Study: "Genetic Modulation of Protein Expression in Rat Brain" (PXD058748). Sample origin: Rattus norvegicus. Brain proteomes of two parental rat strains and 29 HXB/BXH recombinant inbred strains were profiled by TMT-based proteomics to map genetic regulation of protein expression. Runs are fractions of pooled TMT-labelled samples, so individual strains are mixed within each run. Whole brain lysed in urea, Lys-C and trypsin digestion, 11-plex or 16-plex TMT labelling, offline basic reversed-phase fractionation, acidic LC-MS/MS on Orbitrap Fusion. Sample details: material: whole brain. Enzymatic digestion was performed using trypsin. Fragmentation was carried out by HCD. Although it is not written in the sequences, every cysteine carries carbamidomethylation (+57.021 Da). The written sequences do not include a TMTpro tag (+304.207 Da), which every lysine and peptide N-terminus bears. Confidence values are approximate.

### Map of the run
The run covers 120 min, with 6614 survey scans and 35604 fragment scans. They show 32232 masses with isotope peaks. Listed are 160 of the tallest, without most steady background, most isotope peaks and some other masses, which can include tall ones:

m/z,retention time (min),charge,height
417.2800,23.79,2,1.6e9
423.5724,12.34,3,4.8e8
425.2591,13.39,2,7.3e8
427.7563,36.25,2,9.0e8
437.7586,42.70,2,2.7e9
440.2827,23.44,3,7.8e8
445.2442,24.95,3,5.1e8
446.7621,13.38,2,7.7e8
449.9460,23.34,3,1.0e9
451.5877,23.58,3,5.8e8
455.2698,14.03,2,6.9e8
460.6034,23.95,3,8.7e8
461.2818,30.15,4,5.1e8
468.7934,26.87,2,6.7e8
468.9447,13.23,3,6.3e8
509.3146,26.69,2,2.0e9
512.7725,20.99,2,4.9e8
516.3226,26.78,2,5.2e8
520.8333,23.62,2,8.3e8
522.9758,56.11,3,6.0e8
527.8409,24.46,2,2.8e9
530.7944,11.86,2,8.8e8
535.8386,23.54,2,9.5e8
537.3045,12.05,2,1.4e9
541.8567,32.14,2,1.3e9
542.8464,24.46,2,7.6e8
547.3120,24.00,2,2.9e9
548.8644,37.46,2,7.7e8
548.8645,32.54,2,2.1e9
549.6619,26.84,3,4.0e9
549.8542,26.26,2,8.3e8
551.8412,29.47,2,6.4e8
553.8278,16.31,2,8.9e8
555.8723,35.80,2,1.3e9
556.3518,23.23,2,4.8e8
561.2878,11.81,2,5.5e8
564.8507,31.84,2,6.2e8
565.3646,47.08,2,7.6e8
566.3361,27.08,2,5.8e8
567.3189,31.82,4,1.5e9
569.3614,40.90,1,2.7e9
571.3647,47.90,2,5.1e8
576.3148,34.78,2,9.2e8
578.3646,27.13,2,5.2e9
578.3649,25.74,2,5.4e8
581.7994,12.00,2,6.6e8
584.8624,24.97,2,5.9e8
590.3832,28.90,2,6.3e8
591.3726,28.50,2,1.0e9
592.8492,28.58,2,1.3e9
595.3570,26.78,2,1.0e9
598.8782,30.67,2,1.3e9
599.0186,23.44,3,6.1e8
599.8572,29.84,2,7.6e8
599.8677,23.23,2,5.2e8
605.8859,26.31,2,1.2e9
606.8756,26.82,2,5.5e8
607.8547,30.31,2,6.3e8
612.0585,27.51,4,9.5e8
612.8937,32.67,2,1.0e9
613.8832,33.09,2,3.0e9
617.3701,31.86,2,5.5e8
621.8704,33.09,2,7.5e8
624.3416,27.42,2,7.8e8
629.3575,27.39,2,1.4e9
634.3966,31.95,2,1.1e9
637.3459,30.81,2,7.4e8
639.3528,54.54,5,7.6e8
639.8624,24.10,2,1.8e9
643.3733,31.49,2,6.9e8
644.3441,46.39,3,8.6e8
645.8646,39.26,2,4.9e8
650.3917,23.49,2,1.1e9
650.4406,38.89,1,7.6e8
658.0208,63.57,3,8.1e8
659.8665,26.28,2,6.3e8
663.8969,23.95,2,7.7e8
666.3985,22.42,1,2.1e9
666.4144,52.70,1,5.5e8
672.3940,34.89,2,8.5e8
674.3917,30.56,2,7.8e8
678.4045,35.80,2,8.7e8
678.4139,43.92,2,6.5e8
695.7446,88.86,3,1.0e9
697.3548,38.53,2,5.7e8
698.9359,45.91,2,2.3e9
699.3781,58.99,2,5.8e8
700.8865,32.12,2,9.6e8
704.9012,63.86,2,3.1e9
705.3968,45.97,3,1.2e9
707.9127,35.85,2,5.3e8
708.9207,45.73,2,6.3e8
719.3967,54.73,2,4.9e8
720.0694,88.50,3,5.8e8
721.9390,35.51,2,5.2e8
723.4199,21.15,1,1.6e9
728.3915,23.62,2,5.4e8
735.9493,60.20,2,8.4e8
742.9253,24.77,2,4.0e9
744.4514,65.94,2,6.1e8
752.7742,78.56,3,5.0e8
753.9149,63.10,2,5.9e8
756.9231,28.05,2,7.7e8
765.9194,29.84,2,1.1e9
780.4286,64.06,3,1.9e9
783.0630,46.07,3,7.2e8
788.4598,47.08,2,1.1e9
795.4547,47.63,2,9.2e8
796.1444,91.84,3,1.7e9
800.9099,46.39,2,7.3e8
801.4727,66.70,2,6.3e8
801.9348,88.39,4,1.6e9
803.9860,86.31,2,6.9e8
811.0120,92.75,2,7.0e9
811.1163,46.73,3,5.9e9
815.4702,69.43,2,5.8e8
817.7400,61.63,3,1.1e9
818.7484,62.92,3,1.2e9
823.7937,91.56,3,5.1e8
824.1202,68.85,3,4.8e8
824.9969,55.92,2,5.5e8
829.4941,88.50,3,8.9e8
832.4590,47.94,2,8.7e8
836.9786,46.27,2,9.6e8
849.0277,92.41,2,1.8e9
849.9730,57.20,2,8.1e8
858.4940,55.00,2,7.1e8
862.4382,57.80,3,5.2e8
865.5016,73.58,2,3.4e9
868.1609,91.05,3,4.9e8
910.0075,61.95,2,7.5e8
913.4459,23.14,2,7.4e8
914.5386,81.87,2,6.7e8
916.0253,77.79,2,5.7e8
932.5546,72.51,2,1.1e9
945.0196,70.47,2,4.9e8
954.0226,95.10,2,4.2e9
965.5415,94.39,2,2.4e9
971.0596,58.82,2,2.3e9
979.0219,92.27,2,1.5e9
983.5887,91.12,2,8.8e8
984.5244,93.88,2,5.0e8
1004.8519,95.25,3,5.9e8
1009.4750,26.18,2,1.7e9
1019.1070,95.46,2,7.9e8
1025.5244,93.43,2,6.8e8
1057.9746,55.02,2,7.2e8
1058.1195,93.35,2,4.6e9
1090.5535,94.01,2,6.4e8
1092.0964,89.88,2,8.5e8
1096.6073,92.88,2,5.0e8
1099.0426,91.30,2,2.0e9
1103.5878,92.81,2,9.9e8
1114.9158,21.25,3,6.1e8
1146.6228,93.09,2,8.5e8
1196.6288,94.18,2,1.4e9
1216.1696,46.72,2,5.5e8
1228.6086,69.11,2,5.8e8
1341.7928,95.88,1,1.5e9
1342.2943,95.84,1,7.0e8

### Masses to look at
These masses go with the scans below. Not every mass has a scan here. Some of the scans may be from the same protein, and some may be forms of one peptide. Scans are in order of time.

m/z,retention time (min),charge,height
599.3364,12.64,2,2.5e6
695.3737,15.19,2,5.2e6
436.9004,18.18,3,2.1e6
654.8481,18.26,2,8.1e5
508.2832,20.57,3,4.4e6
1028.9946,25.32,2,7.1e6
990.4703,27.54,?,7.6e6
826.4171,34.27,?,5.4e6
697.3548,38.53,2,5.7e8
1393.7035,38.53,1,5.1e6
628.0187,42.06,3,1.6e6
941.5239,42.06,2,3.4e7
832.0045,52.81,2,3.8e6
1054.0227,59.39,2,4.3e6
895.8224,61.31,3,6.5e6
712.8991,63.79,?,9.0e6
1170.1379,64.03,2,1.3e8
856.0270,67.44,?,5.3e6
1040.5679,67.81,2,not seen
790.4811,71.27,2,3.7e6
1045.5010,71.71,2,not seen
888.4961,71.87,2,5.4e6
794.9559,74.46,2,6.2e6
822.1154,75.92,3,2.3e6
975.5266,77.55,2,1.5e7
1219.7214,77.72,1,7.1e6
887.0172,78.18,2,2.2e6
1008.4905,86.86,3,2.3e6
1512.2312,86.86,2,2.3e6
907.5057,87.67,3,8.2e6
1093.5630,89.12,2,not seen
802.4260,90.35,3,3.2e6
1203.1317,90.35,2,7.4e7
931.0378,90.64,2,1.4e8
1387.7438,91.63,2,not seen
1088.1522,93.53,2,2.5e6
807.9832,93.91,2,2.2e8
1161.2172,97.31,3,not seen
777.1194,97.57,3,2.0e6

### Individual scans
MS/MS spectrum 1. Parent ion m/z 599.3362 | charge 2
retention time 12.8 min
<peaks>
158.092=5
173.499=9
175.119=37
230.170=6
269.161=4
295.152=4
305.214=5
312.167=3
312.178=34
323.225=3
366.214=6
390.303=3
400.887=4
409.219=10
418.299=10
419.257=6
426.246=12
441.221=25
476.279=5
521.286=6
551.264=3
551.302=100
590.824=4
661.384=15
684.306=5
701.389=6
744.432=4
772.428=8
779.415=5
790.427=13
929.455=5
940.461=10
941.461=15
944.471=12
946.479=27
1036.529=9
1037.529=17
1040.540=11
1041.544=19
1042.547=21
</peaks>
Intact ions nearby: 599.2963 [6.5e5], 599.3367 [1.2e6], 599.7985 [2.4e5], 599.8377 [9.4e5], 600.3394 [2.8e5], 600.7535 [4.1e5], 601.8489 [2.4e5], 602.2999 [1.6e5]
Fragment ions:
y1	175.119
y4	426.246
y8	779.415
b1	419.257
b2	476.279
b4	701.389
b5	772.428
y1-NH3	158.092
y3-NH3	312.167
y4-NH3	409.219
a5	744.432
prec-NH3++	590.824
tag ion	305.214
Peptide: NGPQAPPGR
Reliability: almost certain
Protein: Coiled-coil and C2 domain-containing protein 1A (Cc2d1a, Q66HA5)

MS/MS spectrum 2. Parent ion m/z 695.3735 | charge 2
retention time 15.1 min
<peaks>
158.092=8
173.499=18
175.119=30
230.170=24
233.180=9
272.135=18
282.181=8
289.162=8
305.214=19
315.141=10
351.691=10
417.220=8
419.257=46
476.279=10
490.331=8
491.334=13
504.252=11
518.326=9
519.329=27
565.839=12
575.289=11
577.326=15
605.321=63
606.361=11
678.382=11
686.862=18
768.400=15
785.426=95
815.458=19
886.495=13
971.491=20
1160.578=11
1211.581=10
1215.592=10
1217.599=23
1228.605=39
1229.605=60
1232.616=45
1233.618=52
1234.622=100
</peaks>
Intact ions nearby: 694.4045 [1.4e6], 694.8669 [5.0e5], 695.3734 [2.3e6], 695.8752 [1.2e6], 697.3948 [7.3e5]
Fragment ions:
y1	175.119
y2	289.162
y3	417.220
y4	504.252
y5	575.289
y7	785.426
y9	971.491
b1	419.257
b2	476.279
b3	605.321
b5	815.458
b6	886.495
y1-NH3	158.092
y2-NH3	272.135
y7-NH3	768.400
a3	577.326
prec-NH3++	686.862
internal-PLA	282.181
tag ion	305.214
Peptide: NGEPLASQNR
Reliability: almost certain
Protein: Contactin-2 (Cntn2, G3V758)

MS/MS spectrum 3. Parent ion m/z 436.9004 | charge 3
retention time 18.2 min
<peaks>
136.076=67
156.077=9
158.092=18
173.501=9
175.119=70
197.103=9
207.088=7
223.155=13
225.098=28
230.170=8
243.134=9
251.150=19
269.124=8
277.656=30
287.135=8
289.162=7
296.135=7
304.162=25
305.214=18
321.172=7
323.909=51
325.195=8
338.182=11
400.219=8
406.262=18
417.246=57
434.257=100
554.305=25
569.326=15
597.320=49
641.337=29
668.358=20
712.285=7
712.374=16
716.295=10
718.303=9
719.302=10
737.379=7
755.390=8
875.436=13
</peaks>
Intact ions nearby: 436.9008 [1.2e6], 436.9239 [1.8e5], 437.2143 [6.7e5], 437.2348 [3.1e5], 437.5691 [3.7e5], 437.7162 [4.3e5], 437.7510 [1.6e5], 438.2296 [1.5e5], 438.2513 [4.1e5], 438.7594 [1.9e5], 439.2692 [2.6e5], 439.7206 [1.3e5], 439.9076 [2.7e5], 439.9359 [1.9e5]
Fragment ions:
y1	175.119
y2	304.162
y3	417.246
y4	554.305
y4++	277.656
y5	641.337
y5++	321.172
y6	712.374
y7	875.436
b1	434.257
b2	597.320
b3	668.358
b4	755.390
y1-NH3	158.092
y2-NH3	287.135
y3-NH3	400.219
b4-H2O	737.379
a1	406.262
a2	569.326
internal-SH-CO	197.103
internal-SH-H2O	207.088
internal-HL-CO	223.155
internal-SH	225.098
internal-LE	243.134
internal-HL	251.150
internal-ASH	296.135
internal-SHL	338.182
imm. Y	136.076
tag ion	305.214
Peptide: EYASHLER
Reliability: almost certain
Protein: Coiled-coil and C2 domain-containing protein 1A (Cc2d1a, Q66HA5)

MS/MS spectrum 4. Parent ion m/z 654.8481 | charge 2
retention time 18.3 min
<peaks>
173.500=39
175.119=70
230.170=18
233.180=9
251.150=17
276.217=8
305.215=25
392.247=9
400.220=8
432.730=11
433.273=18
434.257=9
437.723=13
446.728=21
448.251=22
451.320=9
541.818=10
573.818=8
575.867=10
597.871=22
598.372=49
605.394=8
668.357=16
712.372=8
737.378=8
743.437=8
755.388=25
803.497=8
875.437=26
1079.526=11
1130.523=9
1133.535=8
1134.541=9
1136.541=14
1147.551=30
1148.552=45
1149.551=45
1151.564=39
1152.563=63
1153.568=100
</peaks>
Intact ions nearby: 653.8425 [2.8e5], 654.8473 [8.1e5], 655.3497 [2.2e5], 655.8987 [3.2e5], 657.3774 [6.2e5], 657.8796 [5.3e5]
Same neutral mass as scan 3, at another charge and at about the same time. Shared peaks include that scan's b1, b3, b4, y1, y6 and y7.
Fragment ions:
y1	175.119
y6	712.372
y7	875.437
b1	434.257
b3	668.357
b4	755.388
b5++	446.728
y3-NH3	400.220
b4-H2O	737.378
b5-H2O++	437.723
tag ion	305.215
Peptide: EYASHLER
Reliability: almost certain
Protein: Coiled-coil and C2 domain-containing protein 1A (Cc2d1a, Q66HA5)

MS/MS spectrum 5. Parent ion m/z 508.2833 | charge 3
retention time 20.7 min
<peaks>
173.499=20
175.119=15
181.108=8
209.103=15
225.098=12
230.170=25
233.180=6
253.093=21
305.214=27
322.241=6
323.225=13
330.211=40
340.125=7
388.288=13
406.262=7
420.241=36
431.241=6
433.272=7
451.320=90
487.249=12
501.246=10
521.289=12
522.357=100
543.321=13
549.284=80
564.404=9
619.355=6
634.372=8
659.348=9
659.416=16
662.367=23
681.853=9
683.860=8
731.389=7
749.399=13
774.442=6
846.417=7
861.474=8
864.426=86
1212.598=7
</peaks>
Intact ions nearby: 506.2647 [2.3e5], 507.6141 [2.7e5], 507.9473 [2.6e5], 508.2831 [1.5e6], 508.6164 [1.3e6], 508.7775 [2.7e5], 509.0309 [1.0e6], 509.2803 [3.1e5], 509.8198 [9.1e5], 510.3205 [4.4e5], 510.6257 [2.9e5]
Fragment ions:
y1	451.320
y2	522.357
y3	659.416
y3++	330.211
y4	774.442
y5	861.474
y5++	431.241
b1	420.241
b2	549.284
b3	662.367
b4	749.399
b5	864.426
b6++	501.246
b4-H2O	731.389
b5-H2O	846.417
a2	521.289
a3	634.372
internal-HA-CO	181.108
internal-HA	209.103
internal-DH-CO	225.098
internal-DH	253.093
internal-SDH	340.125
tag ion	305.214
Peptide: DEISDHAK
Reliability: almost certain
Protein: Eukaryotic translation initiation factor 5 (Eif5, Q07205)

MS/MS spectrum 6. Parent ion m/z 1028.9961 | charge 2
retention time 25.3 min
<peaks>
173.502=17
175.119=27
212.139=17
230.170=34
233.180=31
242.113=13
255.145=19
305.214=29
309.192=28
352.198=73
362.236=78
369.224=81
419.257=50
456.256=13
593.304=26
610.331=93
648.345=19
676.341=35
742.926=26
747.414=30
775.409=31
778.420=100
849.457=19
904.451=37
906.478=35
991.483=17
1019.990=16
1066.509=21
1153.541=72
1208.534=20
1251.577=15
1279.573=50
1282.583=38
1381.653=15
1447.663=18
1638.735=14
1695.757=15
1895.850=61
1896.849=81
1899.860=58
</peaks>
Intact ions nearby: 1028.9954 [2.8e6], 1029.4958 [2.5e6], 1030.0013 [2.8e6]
Fragment ions:
y1	175.119
y3	369.224
y4	456.256
y6	610.331
y8	778.420
y9	849.457
y10	906.478
y11	1066.509
y12	1153.541
y13	1282.583
y14	1381.653
y16	1638.735
y17	1695.757
b1	362.236
b2	419.257
b4	676.341
b5	775.409
b6	904.451
b7	991.483
b9	1208.534
b10	1279.573
b12	1447.663
y2-NH3	255.145
y3-NH3	352.198
y6-NH3	593.304
a4	648.345
a5	747.414
a10	1251.577
prec-H2O++	1019.990
internal-PGS	242.113
tag ion	305.214
Peptide: GGPCVESCGAPAPGSPPR
Reliability: almost certain
Protein: calcium/calmodulin-dependent protein kinase (Camkk2, A0ABK0L8F2)

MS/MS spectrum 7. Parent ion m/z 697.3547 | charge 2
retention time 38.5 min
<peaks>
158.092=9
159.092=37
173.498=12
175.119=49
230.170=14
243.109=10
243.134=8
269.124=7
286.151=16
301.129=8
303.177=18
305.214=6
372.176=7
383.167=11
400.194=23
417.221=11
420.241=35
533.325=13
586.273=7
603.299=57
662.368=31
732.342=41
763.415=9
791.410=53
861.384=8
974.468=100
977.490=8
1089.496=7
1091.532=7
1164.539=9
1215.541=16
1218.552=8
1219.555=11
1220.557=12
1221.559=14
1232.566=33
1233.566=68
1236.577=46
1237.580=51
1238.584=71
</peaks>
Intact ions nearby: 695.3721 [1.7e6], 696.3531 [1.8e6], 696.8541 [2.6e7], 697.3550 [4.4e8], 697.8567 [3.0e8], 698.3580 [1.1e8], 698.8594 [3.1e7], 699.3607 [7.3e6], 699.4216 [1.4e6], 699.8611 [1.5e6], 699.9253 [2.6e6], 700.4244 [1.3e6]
Fragment ions:
y1	175.119
y2	303.177
y3	417.221
y4	603.299
y5	732.342
y6	861.384
y7	974.468
b1	420.241
b2	533.325
b3	662.368
b4	791.410
b5	977.490
b6	1091.532
y1-NH3	158.092
y2-NH3	286.151
y3-NH3	400.194
y4-NH3	586.273
a4	763.415
internal-NQ	243.109
internal-LE	243.134
internal-WN	301.129
internal-LEE	372.176
imm. W	159.092
tag ion	305.214
Peptide: DLEEWNQR
Reliability: almost certain
Protein: Clathrin light chain B (Cltb, P08082)

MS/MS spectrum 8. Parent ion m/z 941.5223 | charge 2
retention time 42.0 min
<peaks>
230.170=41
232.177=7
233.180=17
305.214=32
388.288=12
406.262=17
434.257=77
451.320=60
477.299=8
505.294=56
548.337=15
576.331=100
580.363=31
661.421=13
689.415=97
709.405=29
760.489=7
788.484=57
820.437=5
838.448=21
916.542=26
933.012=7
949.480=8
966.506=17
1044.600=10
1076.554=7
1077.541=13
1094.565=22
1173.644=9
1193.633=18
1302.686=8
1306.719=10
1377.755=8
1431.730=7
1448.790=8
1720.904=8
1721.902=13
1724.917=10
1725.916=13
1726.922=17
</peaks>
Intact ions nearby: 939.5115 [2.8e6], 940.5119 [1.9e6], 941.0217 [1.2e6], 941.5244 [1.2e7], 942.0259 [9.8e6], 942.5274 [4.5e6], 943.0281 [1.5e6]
Fragment ions:
y1	451.320
y2	580.363
y3	709.405
y4	838.448
y5	966.506
y6	1094.565
y7	1193.633
y8	1306.719
y9	1377.755
y10	1448.790
b1	434.257
b2	505.294
b3	576.331
b4	689.415
b5	788.484
b6	916.542
b7	1044.600
b8	1173.644
b9	1302.686
b10	1431.730
y4-H2O	820.437
y5-NH3	949.480
y6-H2O	1076.554
y6-NH3	1077.541
a1	406.262
a2	477.299
a3	548.337
a4	661.421
a5	760.489
prec-NH3++	933.012
tag ion	305.214
Peptide: EAALVQQEEEK
Reliability: almost certain
Protein: Spliceosome associated factor 3, U4/U6 recycling protein (Sart3, D3ZAS8)

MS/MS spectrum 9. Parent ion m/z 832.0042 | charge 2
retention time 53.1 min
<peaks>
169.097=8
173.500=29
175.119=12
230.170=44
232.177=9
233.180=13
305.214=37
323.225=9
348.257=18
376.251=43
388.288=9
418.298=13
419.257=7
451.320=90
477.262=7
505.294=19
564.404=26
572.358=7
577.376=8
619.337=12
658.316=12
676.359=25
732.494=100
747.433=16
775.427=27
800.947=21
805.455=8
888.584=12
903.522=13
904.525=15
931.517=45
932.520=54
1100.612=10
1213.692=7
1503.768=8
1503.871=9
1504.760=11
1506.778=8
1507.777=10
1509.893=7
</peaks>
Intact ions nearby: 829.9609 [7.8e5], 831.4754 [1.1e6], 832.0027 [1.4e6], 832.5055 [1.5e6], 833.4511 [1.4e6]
Fragment ions:
y1	451.320
y2	564.404
y4	732.494
y6	888.584
b1	376.251
b2	505.294
b3	619.337
b4	676.359
b5	775.427
b7	931.517
a1	348.257
a5	747.433
a7	903.522
internal-PA	169.097
tag ion	305.214
a7 M+1	904.525
Peptide: AENGVGVPAIK
Reliability: almost certain
Protein: MAM domain-containing glycosylphosphatidylinositol anchor protein 1 (Mdga1, P85171)

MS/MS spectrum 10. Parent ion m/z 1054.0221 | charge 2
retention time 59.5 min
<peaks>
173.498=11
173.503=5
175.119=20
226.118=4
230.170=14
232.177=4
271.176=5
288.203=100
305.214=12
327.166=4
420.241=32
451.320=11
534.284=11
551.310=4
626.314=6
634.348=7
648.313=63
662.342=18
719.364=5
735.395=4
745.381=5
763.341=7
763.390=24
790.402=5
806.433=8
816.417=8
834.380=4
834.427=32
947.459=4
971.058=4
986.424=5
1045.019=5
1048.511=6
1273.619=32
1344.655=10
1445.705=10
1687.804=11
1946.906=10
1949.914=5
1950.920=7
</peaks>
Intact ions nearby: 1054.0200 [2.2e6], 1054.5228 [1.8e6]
Fragment ions:
y1	175.119
y2	288.203
y6	648.313
y7	763.341
y8	834.380
y9	947.459
y10	1048.511
y12	1273.619
y13	1344.655
y14	1445.705
y16	1687.804
b1	420.241
b2	534.284
b3	662.342
b4	763.390
b5	834.427
y2-NH3	271.176
b4-H2O	745.381
b5-H2O	816.417
a3	634.348
a4	735.395
a5	806.433
prec-H2O++	1045.019
internal-PQ	226.118
internal-PQT	327.166
internal-PQTLAD	626.314
tag ion	305.214
Peptide: DNQTAPQTLADMGGDLR
Reliability: almost certain
Protein: HECT and RLD domain containing E3 ubiquitin protein ligase family member 1 (Herc1, A0A0G2JTT6)

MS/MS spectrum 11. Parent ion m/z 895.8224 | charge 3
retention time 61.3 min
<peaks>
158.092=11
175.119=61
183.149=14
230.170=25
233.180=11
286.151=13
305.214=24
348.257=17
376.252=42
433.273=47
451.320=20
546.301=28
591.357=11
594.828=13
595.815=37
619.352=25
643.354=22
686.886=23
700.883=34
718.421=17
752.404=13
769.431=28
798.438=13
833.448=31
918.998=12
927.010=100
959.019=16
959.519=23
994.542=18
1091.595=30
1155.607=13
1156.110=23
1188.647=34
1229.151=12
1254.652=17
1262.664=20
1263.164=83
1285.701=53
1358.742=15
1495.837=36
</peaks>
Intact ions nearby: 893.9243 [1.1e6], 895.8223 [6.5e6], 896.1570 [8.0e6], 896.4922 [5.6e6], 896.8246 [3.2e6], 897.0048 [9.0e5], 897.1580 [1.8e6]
Fragment ions:
y1	175.119
y7	769.431
y9	994.542
y10	1091.595
y10++	546.301
y11	1188.647
y11++	594.828
y12	1285.701
y12++	643.354
y14	1495.837
y17++	927.010
y21++	1155.607
b1	376.252
b2	433.273
b3	619.352
b4	718.421
b5	833.448
b8++	595.815
b10++	700.883
b15++	959.019
y1-NH3	158.092
y2-NH3	286.151
y7-NH3	752.404
a1	348.257
a3	591.357
tag ion	305.214
b15++ M+1	959.519
y21++ M+1	1156.110
Peptide: AGWVDNSRPLPPPPQPLGAQQR
Reliability: almost certain
Protein: non-specific serine/threonine protein kinase (Lmtk3, F1LSB5)

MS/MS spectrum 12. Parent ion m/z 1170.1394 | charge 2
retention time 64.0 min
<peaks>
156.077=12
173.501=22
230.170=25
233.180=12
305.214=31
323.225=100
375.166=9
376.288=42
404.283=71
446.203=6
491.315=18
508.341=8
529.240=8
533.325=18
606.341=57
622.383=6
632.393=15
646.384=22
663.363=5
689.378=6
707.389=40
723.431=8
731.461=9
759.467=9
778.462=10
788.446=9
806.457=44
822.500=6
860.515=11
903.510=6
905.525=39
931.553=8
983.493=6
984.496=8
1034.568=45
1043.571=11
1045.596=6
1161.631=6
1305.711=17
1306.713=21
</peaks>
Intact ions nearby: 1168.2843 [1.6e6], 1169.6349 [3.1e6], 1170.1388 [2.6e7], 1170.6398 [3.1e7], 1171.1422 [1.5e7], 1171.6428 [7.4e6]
Fragment ions:
y2	508.341
y3	622.383
y4	723.431
y5	822.500
b1	404.283
b2	533.325
b3	632.393
b4	731.461
b6	903.510
y2-NH3	491.315
a1	376.288
tag ion	305.214
Peptide: VEVVGDGEAEEVVTNGK
Reliability: highly likely
Protein: Protein-arginine deiminase (Padi2, A0ABK0M357)

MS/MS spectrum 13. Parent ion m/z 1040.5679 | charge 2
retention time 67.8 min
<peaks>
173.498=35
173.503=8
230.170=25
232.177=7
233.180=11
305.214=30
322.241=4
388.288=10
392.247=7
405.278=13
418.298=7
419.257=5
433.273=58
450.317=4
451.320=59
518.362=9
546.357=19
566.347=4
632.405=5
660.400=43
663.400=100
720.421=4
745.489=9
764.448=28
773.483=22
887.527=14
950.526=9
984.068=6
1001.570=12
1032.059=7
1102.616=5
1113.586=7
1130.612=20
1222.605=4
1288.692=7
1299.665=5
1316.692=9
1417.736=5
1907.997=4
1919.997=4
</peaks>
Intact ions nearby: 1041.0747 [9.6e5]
Fragment ions:
y1	451.320
y2	566.347
y3	663.400
y4	764.448
y5	950.526
b1	433.273
b2	546.357
b3	660.400
b4	773.483
b5	887.527
b6	1001.570
b7	1130.612
b8	1316.692
b9	1417.736
b7-NH3	1113.586
b8-NH3	1299.665
a1	405.278
a2	518.362
a3	632.405
a4	745.489
a7	1102.616
a8	1288.692
prec-NH3++	1032.059
tag ion	305.214
Peptide: QLNLNNEWTPDK
Reliability: almost certain
Protein: Volume-regulated anion channel subunit LRRC8C (Lrrc8c, Q498T9)

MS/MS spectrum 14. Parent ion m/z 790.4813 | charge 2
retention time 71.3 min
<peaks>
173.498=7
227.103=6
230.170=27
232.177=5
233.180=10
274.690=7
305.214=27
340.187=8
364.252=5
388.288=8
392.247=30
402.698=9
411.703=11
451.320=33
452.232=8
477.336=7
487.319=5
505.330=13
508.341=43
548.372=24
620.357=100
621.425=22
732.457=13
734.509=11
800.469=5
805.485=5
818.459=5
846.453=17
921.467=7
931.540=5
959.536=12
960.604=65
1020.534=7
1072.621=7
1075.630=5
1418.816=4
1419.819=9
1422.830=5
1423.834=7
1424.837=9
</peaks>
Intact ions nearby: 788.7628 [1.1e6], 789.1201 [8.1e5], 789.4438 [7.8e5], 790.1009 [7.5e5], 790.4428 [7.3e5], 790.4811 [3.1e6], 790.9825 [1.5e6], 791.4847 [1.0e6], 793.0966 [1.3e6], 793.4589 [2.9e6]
Fragment ions:
y1	451.320
y2	508.341
y3	621.425
y4	734.509
y6	960.604
y7	1075.630
b1	392.247
b2	505.330
b3	620.357
b5	846.453
b6	959.536
b7	1072.621
b2-H2O	487.319
a1	364.252
a2	477.336
a5	818.459
a6	931.540
internal-PE	227.103
internal-PEL	340.187
tag ion	305.214
Peptide: SIDPELLGK
Reliability: almost certain
Protein: N-acetylglucosamine-6-sulfatase (Gns, Q32KJ5)

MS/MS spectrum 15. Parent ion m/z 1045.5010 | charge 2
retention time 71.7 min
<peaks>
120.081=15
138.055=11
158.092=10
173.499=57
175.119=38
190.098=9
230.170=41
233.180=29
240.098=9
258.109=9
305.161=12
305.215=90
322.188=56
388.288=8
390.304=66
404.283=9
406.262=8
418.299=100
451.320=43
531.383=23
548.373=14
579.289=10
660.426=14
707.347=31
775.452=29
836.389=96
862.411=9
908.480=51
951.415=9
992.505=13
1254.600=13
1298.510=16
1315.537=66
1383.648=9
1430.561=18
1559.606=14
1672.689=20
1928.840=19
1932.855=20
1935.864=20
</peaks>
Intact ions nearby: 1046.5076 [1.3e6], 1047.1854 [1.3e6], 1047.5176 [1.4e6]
Fragment ions:
y1	175.119
y2	322.188
y4	579.289
y5	707.347
y6	836.389
y7	951.415
y10	1315.537
y11	1430.561
y12	1559.606
y13	1672.689
b1	418.299
b2	531.383
b3	660.426
b4	775.452
b6	992.505
b8	1254.600
b9	1383.648
y1-NH3	158.092
y2-NH3	305.161
y10-NH3	1298.510
a1	390.304
internal-EQ-H2O	240.098
internal-EQ	258.109
imm. F	120.081
tag ion	305.215
Peptide: ILEDCGFDEQQEFR
Reliability: highly likely
Protein: TBC1 domain family member 4 (Tbc1d4, D3ZGN0)

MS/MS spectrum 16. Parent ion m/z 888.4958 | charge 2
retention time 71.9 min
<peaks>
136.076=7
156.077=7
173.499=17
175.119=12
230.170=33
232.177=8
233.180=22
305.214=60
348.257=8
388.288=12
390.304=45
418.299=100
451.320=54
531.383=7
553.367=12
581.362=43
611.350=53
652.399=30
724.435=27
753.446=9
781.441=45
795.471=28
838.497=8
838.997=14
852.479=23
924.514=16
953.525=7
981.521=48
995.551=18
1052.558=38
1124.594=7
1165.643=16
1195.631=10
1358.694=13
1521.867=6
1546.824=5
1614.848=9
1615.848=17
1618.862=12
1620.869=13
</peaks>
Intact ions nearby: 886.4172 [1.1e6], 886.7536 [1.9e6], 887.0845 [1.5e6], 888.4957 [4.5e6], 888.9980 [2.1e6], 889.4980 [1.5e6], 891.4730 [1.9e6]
Fragment ions:
y1	451.320
y2	611.350
y3	724.435
y4	795.471
y5	924.514
y6	995.551
y7	1124.594
y8	1195.631
y9	1358.694
b1	418.299
b2	581.362
b3	652.399
b4	781.441
b5	852.479
b6	981.521
b7	1052.558
b8	1165.643
a1	390.304
a2	553.367
a4	753.446
a6	953.525
imm. Y	136.076
tag ion	305.214
Peptide: LYAEAEALCK
Reliability: almost certain
Protein: BRO1 domain-containing protein BROX (Brox, Q4V8K5)

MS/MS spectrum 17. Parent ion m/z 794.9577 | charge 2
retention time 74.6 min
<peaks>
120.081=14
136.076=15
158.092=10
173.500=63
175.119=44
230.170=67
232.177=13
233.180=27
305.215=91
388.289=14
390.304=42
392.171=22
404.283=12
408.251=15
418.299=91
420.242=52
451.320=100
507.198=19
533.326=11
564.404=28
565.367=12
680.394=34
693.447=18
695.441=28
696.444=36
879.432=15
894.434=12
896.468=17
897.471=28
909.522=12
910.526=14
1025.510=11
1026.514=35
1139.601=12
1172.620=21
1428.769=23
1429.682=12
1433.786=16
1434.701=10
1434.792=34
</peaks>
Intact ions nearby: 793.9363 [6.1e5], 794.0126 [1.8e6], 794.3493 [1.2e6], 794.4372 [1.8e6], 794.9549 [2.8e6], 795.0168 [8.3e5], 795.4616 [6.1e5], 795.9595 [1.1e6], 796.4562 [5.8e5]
Fragment ions:
y1	451.320
y2	564.404
y3	693.447
y5	909.522
b1	418.299
b2	565.367
b3	680.394
b5	896.468
b6	1025.510
a1	390.304
imm. F	120.081
tag ion	305.215
y5 M+1	910.526
Peptide: IFDTDELK
Reliability: almost certain
Protein: Retrotransposon Gag like 8A (Rtl8a, Q3KR52)

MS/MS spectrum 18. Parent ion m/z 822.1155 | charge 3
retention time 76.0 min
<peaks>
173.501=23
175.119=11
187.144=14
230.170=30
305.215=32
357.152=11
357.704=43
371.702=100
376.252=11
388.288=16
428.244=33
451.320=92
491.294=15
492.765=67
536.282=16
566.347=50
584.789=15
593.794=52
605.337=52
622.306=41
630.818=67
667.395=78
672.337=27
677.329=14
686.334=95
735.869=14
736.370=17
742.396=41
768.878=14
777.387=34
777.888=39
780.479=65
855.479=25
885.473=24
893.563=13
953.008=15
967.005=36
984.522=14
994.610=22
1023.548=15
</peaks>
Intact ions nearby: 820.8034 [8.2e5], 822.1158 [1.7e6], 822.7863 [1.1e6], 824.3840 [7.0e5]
Fragment ions:
y1	451.320
y2	566.347
y3	667.395
y4	780.479
y5	893.563
y6	994.610
b1	491.294
b2	605.337
b3	742.396
b3++	371.702
b4	855.479
b4++	428.244
b5	984.522
b5++	492.765
b6++	536.282
b7++	593.794
b8++	622.306
b9++	686.334
b10++	735.869
b7-H2O++	584.789
b9-H2O++	677.329
b11-H2O++	777.387
tag ion	305.215
b10++ M+1	736.370
b11-H2O++ M+1	777.888
Peptide: WNHLESDGQVTILTDK
Reliability: almost certain
Protein: Alpha-catulin (Ctnnal1, D4A739)

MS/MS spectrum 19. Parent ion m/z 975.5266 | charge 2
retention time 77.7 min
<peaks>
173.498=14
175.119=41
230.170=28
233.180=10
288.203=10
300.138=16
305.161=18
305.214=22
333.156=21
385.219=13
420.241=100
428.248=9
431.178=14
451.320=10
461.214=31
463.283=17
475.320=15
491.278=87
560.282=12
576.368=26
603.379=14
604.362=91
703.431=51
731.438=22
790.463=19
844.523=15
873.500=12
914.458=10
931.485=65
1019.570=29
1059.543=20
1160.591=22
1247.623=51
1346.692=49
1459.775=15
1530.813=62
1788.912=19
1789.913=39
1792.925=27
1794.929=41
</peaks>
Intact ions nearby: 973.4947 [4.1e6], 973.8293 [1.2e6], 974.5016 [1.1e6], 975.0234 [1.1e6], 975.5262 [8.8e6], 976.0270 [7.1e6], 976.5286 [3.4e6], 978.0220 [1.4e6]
Fragment ions:
y1	175.119
y2	288.203
y8	931.485
y9	1059.543
y10	1160.591
y11	1247.623
y12	1346.692
y13	1459.775
y14	1530.813
b1	420.241
b2	491.278
b3	604.362
b4	703.431
b5	790.463
b7	1019.570
y3-NH3	385.219
y8-NH3	914.458
b6-H2O	873.500
a2	463.283
a3	576.368
internal-PAM	300.138
internal-PAMM	431.178
tag ion	305.214
Peptide: DAIVSTQPAMMVNLR
Reliability: almost certain
Protein: C2CD2-like (C2cd2l, F7EUW3)

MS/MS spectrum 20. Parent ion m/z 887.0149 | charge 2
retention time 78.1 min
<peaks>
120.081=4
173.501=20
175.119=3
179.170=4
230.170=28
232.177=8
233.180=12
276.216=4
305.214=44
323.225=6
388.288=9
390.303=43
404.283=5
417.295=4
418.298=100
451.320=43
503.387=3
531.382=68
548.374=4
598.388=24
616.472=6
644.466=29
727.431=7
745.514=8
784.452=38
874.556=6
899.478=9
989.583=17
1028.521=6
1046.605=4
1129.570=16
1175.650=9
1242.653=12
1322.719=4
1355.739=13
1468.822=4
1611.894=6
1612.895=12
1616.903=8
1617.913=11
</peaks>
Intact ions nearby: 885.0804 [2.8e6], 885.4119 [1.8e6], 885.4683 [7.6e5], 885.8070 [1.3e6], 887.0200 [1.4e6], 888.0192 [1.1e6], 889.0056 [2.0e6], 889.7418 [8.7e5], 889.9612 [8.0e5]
Fragment ions:
y1	451.320
y2	598.388
y3	727.431
y4	784.452
y5	899.478
y6	1028.521
y7	1129.570
y8	1242.653
y9	1355.739
b1	418.298
b2	531.382
b3	644.466
b4	745.514
b5	874.556
b6	989.583
b7	1046.605
b8	1175.650
b9	1322.719
a1	390.303
a2	503.387
a3	616.472
imm. F	120.081
tag ion	305.214
Peptide: IIITEDGEFK
Reliability: almost certain
Protein: DNA-directed RNA polymerase subunit (Polr2a, D4A5A6)

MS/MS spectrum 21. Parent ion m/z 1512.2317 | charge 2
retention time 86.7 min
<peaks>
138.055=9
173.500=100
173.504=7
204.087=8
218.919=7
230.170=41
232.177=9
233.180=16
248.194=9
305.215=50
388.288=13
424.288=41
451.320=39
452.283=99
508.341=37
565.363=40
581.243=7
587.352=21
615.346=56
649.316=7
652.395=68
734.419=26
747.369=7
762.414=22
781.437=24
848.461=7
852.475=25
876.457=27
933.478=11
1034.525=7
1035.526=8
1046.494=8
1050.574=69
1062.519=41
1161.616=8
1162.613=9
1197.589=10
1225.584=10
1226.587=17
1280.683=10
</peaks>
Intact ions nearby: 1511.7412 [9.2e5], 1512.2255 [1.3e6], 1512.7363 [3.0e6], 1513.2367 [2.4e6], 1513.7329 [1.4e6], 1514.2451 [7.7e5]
Fragment ions:
y1	451.320
y2	508.341
y3	565.363
y4	652.395
y5	781.437
y6	852.475
y8	1050.574
b1	452.283
b2	615.346
b3	762.414
b4	876.457
b5	933.478
b6	1062.519
b7	1225.584
y9-NH3	1161.616
a1	424.288
a2	587.352
a3	734.419
a4	848.461
a6	1034.525
a7	1197.589
tag ion	305.215
a6 M+1	1035.526
y9-NH3 M+1	1162.613
Peptide: FYFNGEYAGFDETQPTAESGGK
Reliability: almost certain
Protein: Phosphoserine phosphatase (Psph, Q5M819)

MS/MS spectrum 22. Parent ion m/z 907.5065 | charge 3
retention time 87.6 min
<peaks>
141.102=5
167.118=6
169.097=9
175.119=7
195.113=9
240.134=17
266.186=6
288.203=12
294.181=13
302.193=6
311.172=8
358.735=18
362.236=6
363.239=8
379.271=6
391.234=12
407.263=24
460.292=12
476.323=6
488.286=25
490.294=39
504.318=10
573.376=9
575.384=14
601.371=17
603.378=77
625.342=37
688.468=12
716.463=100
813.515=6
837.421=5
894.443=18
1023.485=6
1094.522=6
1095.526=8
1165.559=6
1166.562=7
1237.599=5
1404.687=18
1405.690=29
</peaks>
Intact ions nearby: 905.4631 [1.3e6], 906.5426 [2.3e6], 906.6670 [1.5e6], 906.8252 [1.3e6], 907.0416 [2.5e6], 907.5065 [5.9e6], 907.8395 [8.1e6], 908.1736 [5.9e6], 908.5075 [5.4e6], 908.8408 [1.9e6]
Fragment ions:
y1	175.119
y2	288.203
y4	488.286
y5	625.342
y7	837.421
y8	894.443
y9	1023.485
y10	1094.522
y11	1165.559
y14	1404.687
b1	362.236
b2	490.294
b3	603.378
b4	716.463
b5	813.515
a3	575.384
a4	688.468
internal-PA-CO	141.102
internal-PP-CO	167.118
internal-PA	169.097
internal-PP	195.113
internal-PAA	240.134
internal-PPV	294.181
internal-PAAA	311.172
internal-PPPV	391.234
internal-PPVL	407.263
internal-PPPVL	504.318
internal-PPPPVL	601.371
y10 M+1	1095.526
y11 M+1	1166.562
y14 M+1	1405.690
Peptide: GQLLPPPPVLPAAAAEGPDHAELR
Reliability: almost certain
Protein: MAM domain-containing glycosylphosphatidylinositol anchor protein 1 (Mdga1, P85171)

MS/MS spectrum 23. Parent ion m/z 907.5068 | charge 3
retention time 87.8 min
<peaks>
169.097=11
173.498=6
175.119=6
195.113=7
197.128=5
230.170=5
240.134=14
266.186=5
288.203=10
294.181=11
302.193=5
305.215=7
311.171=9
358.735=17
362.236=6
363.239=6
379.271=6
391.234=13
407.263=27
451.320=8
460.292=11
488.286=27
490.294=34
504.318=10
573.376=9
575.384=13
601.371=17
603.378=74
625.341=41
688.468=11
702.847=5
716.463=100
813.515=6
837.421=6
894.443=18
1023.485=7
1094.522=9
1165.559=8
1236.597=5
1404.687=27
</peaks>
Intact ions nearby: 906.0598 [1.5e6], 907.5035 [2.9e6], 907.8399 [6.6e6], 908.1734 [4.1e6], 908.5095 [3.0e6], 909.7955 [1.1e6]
Same precursor as scan 22 and at about the same time. Recurring here: scan 22's y4, y5, y7, y8, y9, y10, y11 and y14.
Fragment ions:
y1	175.119
y2	288.203
y4	488.286
y5	625.341
y7	837.421
y8	894.443
y9	1023.485
y10	1094.522
y11	1165.559
y12	1236.597
y14	1404.687
y14++	702.847
b1	362.236
b2	490.294
b3	603.378
b4	716.463
b5	813.515
a3	575.384
a4	688.468
internal-PA	169.097
internal-PP	195.113
internal-PV	197.128
internal-PAA	240.134
internal-PPV	294.181
internal-PAAA	311.171
internal-PPPV	391.234
internal-PPVL	407.263
internal-PPPVL	504.318
internal-PPPPVL	601.371
tag ion	305.215
Peptide: GQLLPPPPVLPAAAAEGPDHAELR
Reliability: almost certain
Protein: MAM domain-containing glycosylphosphatidylinositol anchor protein 1 (Mdga1, P85171)

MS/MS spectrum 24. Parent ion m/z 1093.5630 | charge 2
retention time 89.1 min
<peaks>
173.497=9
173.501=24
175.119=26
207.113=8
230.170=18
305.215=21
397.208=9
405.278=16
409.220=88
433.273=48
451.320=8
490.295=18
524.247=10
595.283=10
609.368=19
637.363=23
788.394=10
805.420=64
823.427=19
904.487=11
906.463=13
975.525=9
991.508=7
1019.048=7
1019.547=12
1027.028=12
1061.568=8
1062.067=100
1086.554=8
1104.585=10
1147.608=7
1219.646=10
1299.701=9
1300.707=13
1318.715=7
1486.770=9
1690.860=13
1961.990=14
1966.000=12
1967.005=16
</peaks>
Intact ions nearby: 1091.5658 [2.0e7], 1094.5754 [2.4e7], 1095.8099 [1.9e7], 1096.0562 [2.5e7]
Fragment ions:
y1	175.119
y3	409.220
y4	524.247
y5	595.283
y7	805.420
y8	904.487
y9	975.525
b1	433.273
b2	490.295
b3	637.363
b5	823.427
y7-NH3	788.394
y10-NH3	1086.554
y12-CH4SO	1299.701
b6-CH4SO	906.463
b7-CH4SO	1019.547
b8-CH4SO	1147.608
a1	405.278
a3	609.368
prec-CH4SO++	1061.568
internal-PLAD	397.208
tag ion	305.215
y12-CH4SO M+1	1300.707
Peptide: QGFGEM[Oxidation]LQAVPLADSFR
Reliability: almost certain
Protein: DNA repair nuclease/redox regulator APEX1 (Apex1, P43138)

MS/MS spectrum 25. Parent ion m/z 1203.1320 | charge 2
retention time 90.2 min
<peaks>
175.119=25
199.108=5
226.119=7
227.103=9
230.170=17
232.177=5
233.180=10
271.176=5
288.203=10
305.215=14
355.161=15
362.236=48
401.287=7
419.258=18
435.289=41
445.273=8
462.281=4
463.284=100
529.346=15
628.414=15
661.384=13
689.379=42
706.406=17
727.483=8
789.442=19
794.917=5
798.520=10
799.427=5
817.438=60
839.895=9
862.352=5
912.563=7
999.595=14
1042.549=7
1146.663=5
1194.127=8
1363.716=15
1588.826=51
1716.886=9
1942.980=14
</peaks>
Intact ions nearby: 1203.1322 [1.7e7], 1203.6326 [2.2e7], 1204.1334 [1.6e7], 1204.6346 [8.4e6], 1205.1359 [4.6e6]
Fragment ions:
y1	175.119
y2	288.203
y3	401.287
y4	529.346
y5	628.414
y6	727.483
y7	798.520
y8	912.563
y9	999.595
y10	1146.663
y12	1363.716
y14	1588.826
y14++	794.917
y15	1716.886
y17	1942.980
b1	362.236
b2	463.284
b4	689.379
b5	817.438
b7	1042.549
y2-NH3	271.176
b2-H2O	445.273
b5-H2O	799.427
a2	435.289
a4	661.384
a5	789.442
prec-H2O++	1194.127
internal-TP	199.108
internal-QP	226.119
internal-PE	227.103
internal-PEQ	355.161
tag ion	305.215
Peptide: GTPEQPQCGFSNAVVQILR
Reliability: almost certain
Protein: Glutaredoxin-related protein 5, mitochondrial (Glrx5, D4ADD7)

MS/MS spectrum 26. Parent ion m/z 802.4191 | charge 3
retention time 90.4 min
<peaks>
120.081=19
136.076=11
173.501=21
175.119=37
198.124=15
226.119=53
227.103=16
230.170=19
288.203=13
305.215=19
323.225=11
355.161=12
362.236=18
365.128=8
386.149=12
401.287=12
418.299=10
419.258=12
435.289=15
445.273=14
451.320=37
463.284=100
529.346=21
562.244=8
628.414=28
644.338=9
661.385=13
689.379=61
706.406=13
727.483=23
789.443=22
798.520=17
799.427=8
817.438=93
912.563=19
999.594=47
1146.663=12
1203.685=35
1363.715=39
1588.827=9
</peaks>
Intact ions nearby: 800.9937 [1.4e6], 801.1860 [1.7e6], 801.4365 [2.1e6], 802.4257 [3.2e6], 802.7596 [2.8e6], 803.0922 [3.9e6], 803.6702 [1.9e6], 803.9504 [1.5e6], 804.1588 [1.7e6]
Same neutral mass as scan 25, at another charge and at about the same time. Recurring here: scan 25's y5, y6, y7, y8, y9, y10, y12 and y14.
Fragment ions:
y1	175.119
y2	288.203
y3	401.287
y4	529.346
y5	628.414
y6	727.483
y7	798.520
y8	912.563
y9	999.594
y10	1146.663
y11	1203.685
y12	1363.715
y14	1588.827
b1	362.236
b2	463.284
b4	689.379
b5	817.438
b2-H2O	445.273
b5-H2O	799.427
a2	435.289
a4	661.385
a5	789.443
internal-QP-CO	198.124
internal-QP	226.119
internal-PE	227.103
internal-PEQ	355.161
internal-CGF	365.128
internal-PQC	386.149
imm. F	120.081
tag ion	305.215
Peptide: GTPEQPQCGFSNAVVQILR
Reliability: highly likely
Protein: Glutaredoxin-related protein 5, mitochondrial (Glrx5, D4ADD7)

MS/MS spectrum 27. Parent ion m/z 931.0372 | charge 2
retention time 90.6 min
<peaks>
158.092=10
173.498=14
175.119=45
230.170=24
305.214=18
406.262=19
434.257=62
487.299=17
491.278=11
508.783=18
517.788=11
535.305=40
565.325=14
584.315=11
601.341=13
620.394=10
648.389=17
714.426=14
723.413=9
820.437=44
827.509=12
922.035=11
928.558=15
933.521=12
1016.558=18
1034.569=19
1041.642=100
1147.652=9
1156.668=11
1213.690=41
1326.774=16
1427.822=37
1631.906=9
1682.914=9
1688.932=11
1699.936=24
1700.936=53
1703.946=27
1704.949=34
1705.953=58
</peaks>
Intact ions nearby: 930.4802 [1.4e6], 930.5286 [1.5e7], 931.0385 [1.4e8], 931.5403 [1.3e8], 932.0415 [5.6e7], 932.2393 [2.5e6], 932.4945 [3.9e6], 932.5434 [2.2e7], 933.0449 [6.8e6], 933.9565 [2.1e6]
Fragment ions:
y1	175.119
y4	487.299
y5	601.341
y6	714.426
y7	827.509
y8	928.558
y9	1041.642
y10	1156.668
y11	1213.690
y12	1326.774
y13	1427.822
b1	434.257
b2	535.305
b3	648.389
b5	820.437
b6	933.521
b7	1034.569
b8	1147.652
y1-NH3	158.092
y5-NH3	584.315
b7-H2O	1016.558
a1	406.262
a3	620.394
prec-H2O++	922.035
tag ion	305.214
Peptide: ETIGDLTILNAQLR
Reliability: almost certain
Protein: Contactin-2 (Cntn2, G3V758)

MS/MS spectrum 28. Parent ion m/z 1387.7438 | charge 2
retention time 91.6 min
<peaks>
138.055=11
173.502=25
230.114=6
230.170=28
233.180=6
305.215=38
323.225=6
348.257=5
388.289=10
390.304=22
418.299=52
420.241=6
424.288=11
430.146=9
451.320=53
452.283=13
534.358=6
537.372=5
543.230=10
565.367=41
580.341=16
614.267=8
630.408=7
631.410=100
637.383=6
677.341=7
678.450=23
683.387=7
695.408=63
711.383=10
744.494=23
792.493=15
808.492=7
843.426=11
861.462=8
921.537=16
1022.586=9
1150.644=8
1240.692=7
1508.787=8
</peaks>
Fragment ions:
y1	451.320
y3	695.408
y4	808.492
b1	418.299
b2	565.367
b3	678.450
b4	792.493
b5	921.537
b6	1022.586
b7	1150.644
b10	1508.787
y2-CH4SO	534.358
y2-H2O	580.341
y3-CH4SO	631.410
y4-CH4SO	744.494
a1	390.304
a2	537.372
internal-TQ	230.114
tag ion	305.215
Peptide: LFLNETQTQEITEDIPM[Oxidation]K
Reliability: almost certain
Protein: Isoleucine--tRNA ligase, cytoplasmic (Iars1, F1LS86)

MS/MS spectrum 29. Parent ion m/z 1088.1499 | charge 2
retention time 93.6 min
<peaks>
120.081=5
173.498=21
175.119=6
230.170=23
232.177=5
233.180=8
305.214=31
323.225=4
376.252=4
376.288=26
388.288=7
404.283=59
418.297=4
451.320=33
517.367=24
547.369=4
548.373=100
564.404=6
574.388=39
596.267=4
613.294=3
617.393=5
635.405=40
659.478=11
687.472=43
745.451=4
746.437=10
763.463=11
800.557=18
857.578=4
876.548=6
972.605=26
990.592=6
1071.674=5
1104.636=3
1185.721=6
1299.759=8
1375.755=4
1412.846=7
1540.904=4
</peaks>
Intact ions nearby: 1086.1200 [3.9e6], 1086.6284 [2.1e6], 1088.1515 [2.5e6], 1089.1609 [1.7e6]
Fragment ions:
y1	451.320
y2	548.373
y3	635.405
y4	763.463
y5	876.548
y6	990.592
y7	1104.636
y10	1375.755
b1	404.283
b2	517.367
b3	574.388
b4	687.472
b5	800.557
b6	857.578
b7	972.605
b8	1071.674
b9	1185.721
b10	1299.759
b11	1412.846
b12	1540.904
y3-H2O	617.393
y4-H2O	745.451
y4-NH3	746.437
a1	376.288
a4	659.478
tag ion	305.214
Peptide: VLGILGDVNNIQSPK
Reliability: almost certain
Protein: Ral GTPase-activating protein subunit alpha-2 (Ralgapa2, P86411)

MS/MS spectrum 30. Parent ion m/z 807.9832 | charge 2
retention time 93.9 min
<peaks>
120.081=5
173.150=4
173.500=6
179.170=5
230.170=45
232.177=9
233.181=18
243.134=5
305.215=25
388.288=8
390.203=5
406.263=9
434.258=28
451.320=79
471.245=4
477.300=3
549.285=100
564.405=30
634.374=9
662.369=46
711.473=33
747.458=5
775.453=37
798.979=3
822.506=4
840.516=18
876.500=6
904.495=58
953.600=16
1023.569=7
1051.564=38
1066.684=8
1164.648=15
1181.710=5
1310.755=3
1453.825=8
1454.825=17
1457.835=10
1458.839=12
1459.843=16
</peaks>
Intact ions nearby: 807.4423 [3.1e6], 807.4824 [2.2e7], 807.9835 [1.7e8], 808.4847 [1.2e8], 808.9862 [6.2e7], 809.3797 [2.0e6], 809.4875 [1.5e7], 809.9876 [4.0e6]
Fragment ions:
y1	451.320
y2	564.405
y3	711.473
y4	840.516
y5	953.600
y5++	477.300
y6	1066.684
y7	1181.710
b1	434.258
b2	549.285
b3	662.369
b4	775.453
b5	904.495
b6	1051.564
b7	1164.648
y4-H2O	822.506
a1	406.263
a3	634.374
a4	747.458
a5	876.500
a6	1023.569
prec-H2O++	798.979
internal-LE	243.134
internal-LEF	390.203
internal-DILE	471.245
imm. F	120.081
tag ion	305.215
Peptide: EDILEFIK
Reliability: almost certain
Protein: Cullin-5 (Cul5, Q9JJ31)

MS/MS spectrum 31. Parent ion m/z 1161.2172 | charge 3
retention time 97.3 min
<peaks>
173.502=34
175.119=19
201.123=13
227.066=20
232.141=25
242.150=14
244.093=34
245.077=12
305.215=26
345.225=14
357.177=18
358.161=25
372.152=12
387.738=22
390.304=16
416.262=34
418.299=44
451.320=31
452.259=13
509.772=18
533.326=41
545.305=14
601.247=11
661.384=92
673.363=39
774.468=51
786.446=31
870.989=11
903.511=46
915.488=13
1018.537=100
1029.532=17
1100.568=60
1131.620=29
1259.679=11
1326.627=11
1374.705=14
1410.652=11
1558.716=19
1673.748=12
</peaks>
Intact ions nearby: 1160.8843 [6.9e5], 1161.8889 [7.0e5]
Fragment ions:
y1	175.119
y2	232.141
y3	345.225
y4	416.262
y5	545.305
y6	673.363
y7	786.446
y8	915.488
y9	1029.532
y10	1100.568
b1	418.299
b2	533.326
b3	661.384
b4	774.468
b5	903.511
b6	1018.537
b7	1131.620
b8	1259.679
b9	1374.705
y12-H2O	1326.627
y14-CH4SO	1558.716
y15-CH4SO	1673.748
a1	390.304
internal-ED-H2O	227.066
internal-QI	242.150
internal-DQ	244.093
internal-ED	245.077
internal-DQI	357.177
internal-IED	358.161
internal-QDQ	372.152
tag ion	305.215
Peptide: IDQIEDLQDQLEDMM[Oxidation]EDANEIQEALGR
Reliability: about even
Lower-ranked matches: IDQIEDLQDQLEDM[Oxidation]MEDANEIQEALGR [about even]
Protein: Charged multivesicular body protein 5 (Chmp5, Q4QQV8)

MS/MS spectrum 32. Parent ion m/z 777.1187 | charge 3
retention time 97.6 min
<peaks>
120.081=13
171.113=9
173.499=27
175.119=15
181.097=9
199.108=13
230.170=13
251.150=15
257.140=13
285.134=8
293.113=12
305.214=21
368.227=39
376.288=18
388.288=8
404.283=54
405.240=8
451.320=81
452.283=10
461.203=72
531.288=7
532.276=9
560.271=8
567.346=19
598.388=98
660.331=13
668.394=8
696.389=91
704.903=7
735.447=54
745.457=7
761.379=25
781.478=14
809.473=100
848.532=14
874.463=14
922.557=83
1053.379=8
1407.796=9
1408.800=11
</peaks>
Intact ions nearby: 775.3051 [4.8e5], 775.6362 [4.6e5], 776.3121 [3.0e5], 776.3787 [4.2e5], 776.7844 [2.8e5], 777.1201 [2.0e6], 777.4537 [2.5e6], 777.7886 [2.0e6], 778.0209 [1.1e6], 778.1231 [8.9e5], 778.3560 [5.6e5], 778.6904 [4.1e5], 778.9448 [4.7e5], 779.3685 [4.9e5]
Fragment ions:
y1	451.320
y2	598.388
y3	735.447
y3++	368.227
y4	848.532
y9	1407.796
b1	404.283
b2	567.346
b3	696.389
b4	809.473
b5	922.557
a1	376.288
a3	668.394
a4	781.478
internal-PT-CO	171.113
internal-PT-H2O	181.097
internal-PT	199.108
internal-LH	251.150
internal-HF-CO	257.140
internal-HF	285.134
internal-YE	293.113
internal-PTFD	461.203
internal-PTFDV	560.271
imm. F	120.081
tag ion	305.214
y9 M+1	1408.800
Peptide: VYEILPTFDVLHFK
Reliability: almost certain
Protein: Pannexin-1 (Panx1, P60570)

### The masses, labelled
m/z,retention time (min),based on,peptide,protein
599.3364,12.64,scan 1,NGPQAPPGR,Cc2d1a
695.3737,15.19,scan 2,NGEPLASQNR,Cntn2
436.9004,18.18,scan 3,EYASHLER,Cc2d1a
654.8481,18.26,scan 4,EYASHLER,Cc2d1a
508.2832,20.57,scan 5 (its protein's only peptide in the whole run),DEISDHAK,Eif5 (rests on one peptide)
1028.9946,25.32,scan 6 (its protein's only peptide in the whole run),GGPCVESCGAPAPGSPPR,Camkk2 (rests on one peptide)
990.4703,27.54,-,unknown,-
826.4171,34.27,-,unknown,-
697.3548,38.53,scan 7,DLEEWNQR,Cltb
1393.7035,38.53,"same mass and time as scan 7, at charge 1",DLEEWNQR,Cltb
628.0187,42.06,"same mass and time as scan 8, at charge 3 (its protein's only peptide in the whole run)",EAALVQQEEEK,Sart3 (rests on one peptide)
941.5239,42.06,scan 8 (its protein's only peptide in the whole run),EAALVQQEEEK,Sart3 (rests on one peptide)
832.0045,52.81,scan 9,AENGVGVPAIK,Mdga1
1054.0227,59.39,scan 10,DNQTAPQTLADMGGDLR,Herc1
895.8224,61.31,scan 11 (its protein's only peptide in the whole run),AGWVDNSRPLPPPPQPLGAQQR,Lmtk3 (rests on one peptide)
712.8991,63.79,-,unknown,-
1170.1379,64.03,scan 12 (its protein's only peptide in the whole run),VEVVGDGEAEEVVTNGK,Padi2 (rests on one peptide)
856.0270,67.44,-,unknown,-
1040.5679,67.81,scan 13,QLNLNNEWTPDK,Lrrc8c
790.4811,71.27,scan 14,SIDPELLGK,Gns
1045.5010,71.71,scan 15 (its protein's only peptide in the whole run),ILEDCGFDEQQEFR,Tbc1d4 (rests on one peptide)
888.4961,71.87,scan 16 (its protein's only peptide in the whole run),LYAEAEALCK,Brox (rests on one peptide)
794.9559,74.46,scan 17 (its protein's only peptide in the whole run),IFDTDELK,Rtl8a (rests on one peptide)
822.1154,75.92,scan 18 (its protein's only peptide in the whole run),WNHLESDGQVTILTDK,Ctnnal1 (rests on one peptide)
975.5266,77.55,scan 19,DAIVSTQPAMMVNLR,C2cd2l
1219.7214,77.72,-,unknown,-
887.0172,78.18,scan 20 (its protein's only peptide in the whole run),IIITEDGEFK,Polr2a (rests on one peptide)
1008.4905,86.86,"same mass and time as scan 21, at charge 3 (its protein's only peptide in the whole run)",FYFNGEYAGFDETQPTAESGGK,Psph (rests on one peptide)
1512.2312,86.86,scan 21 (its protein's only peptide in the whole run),FYFNGEYAGFDETQPTAESGGK,Psph (rests on one peptide)
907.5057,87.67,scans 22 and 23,GQLLPPPPVLPAAAAEGPDHAELR,Mdga1
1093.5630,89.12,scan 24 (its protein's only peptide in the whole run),QGFGEM[Oxidation]LQAVPLADSFR,Apex1 (rests on one peptide)
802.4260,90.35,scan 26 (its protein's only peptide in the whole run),GTPEQPQCGFSNAVVQILR,Glrx5 (rests on one peptide)
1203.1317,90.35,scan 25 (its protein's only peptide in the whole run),GTPEQPQCGFSNAVVQILR,Glrx5 (rests on one peptide)
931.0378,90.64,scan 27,ETIGDLTILNAQLR,Cntn2
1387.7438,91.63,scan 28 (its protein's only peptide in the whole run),LFLNETQTQEITEDIPM[Oxidation]K,Iars1 (rests on one peptide)
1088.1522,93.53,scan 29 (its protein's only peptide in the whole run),VLGILGDVNNIQSPK,Ralgapa2 (rests on one peptide)
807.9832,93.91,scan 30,EDILEFIK,Cul5
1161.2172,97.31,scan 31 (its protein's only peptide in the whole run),IDQIEDLQDQLEDMM[Oxidation]EDANEIQEALGR (site uncertain),Chmp5 (rests on one peptide)
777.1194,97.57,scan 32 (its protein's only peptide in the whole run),VYEILPTFDVLHFK,Panx1 (rests on one peptide)

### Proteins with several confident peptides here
- Scans 1, 3 and 4: 2 peptides of Coiled-coil and C2 domain-containing protein 1A (Cc2d1a, Q66HA5). These scans cover residues 5-13 and 894-901 of its 941 residues.
- Scans 2 and 27: 2 peptides of Contactin-2 (Cntn2, G3V758). These scans cover residues 365-374 and 569-582 of its 1040 residues.
- Scans 9, 22 and 23: 2 peptides of MAM domain-containing glycosylphosphatidylinositol anchor protein 1 (Mdga1, P85171). These scans cover residues 110-120 and 579-602 of its 956 residues.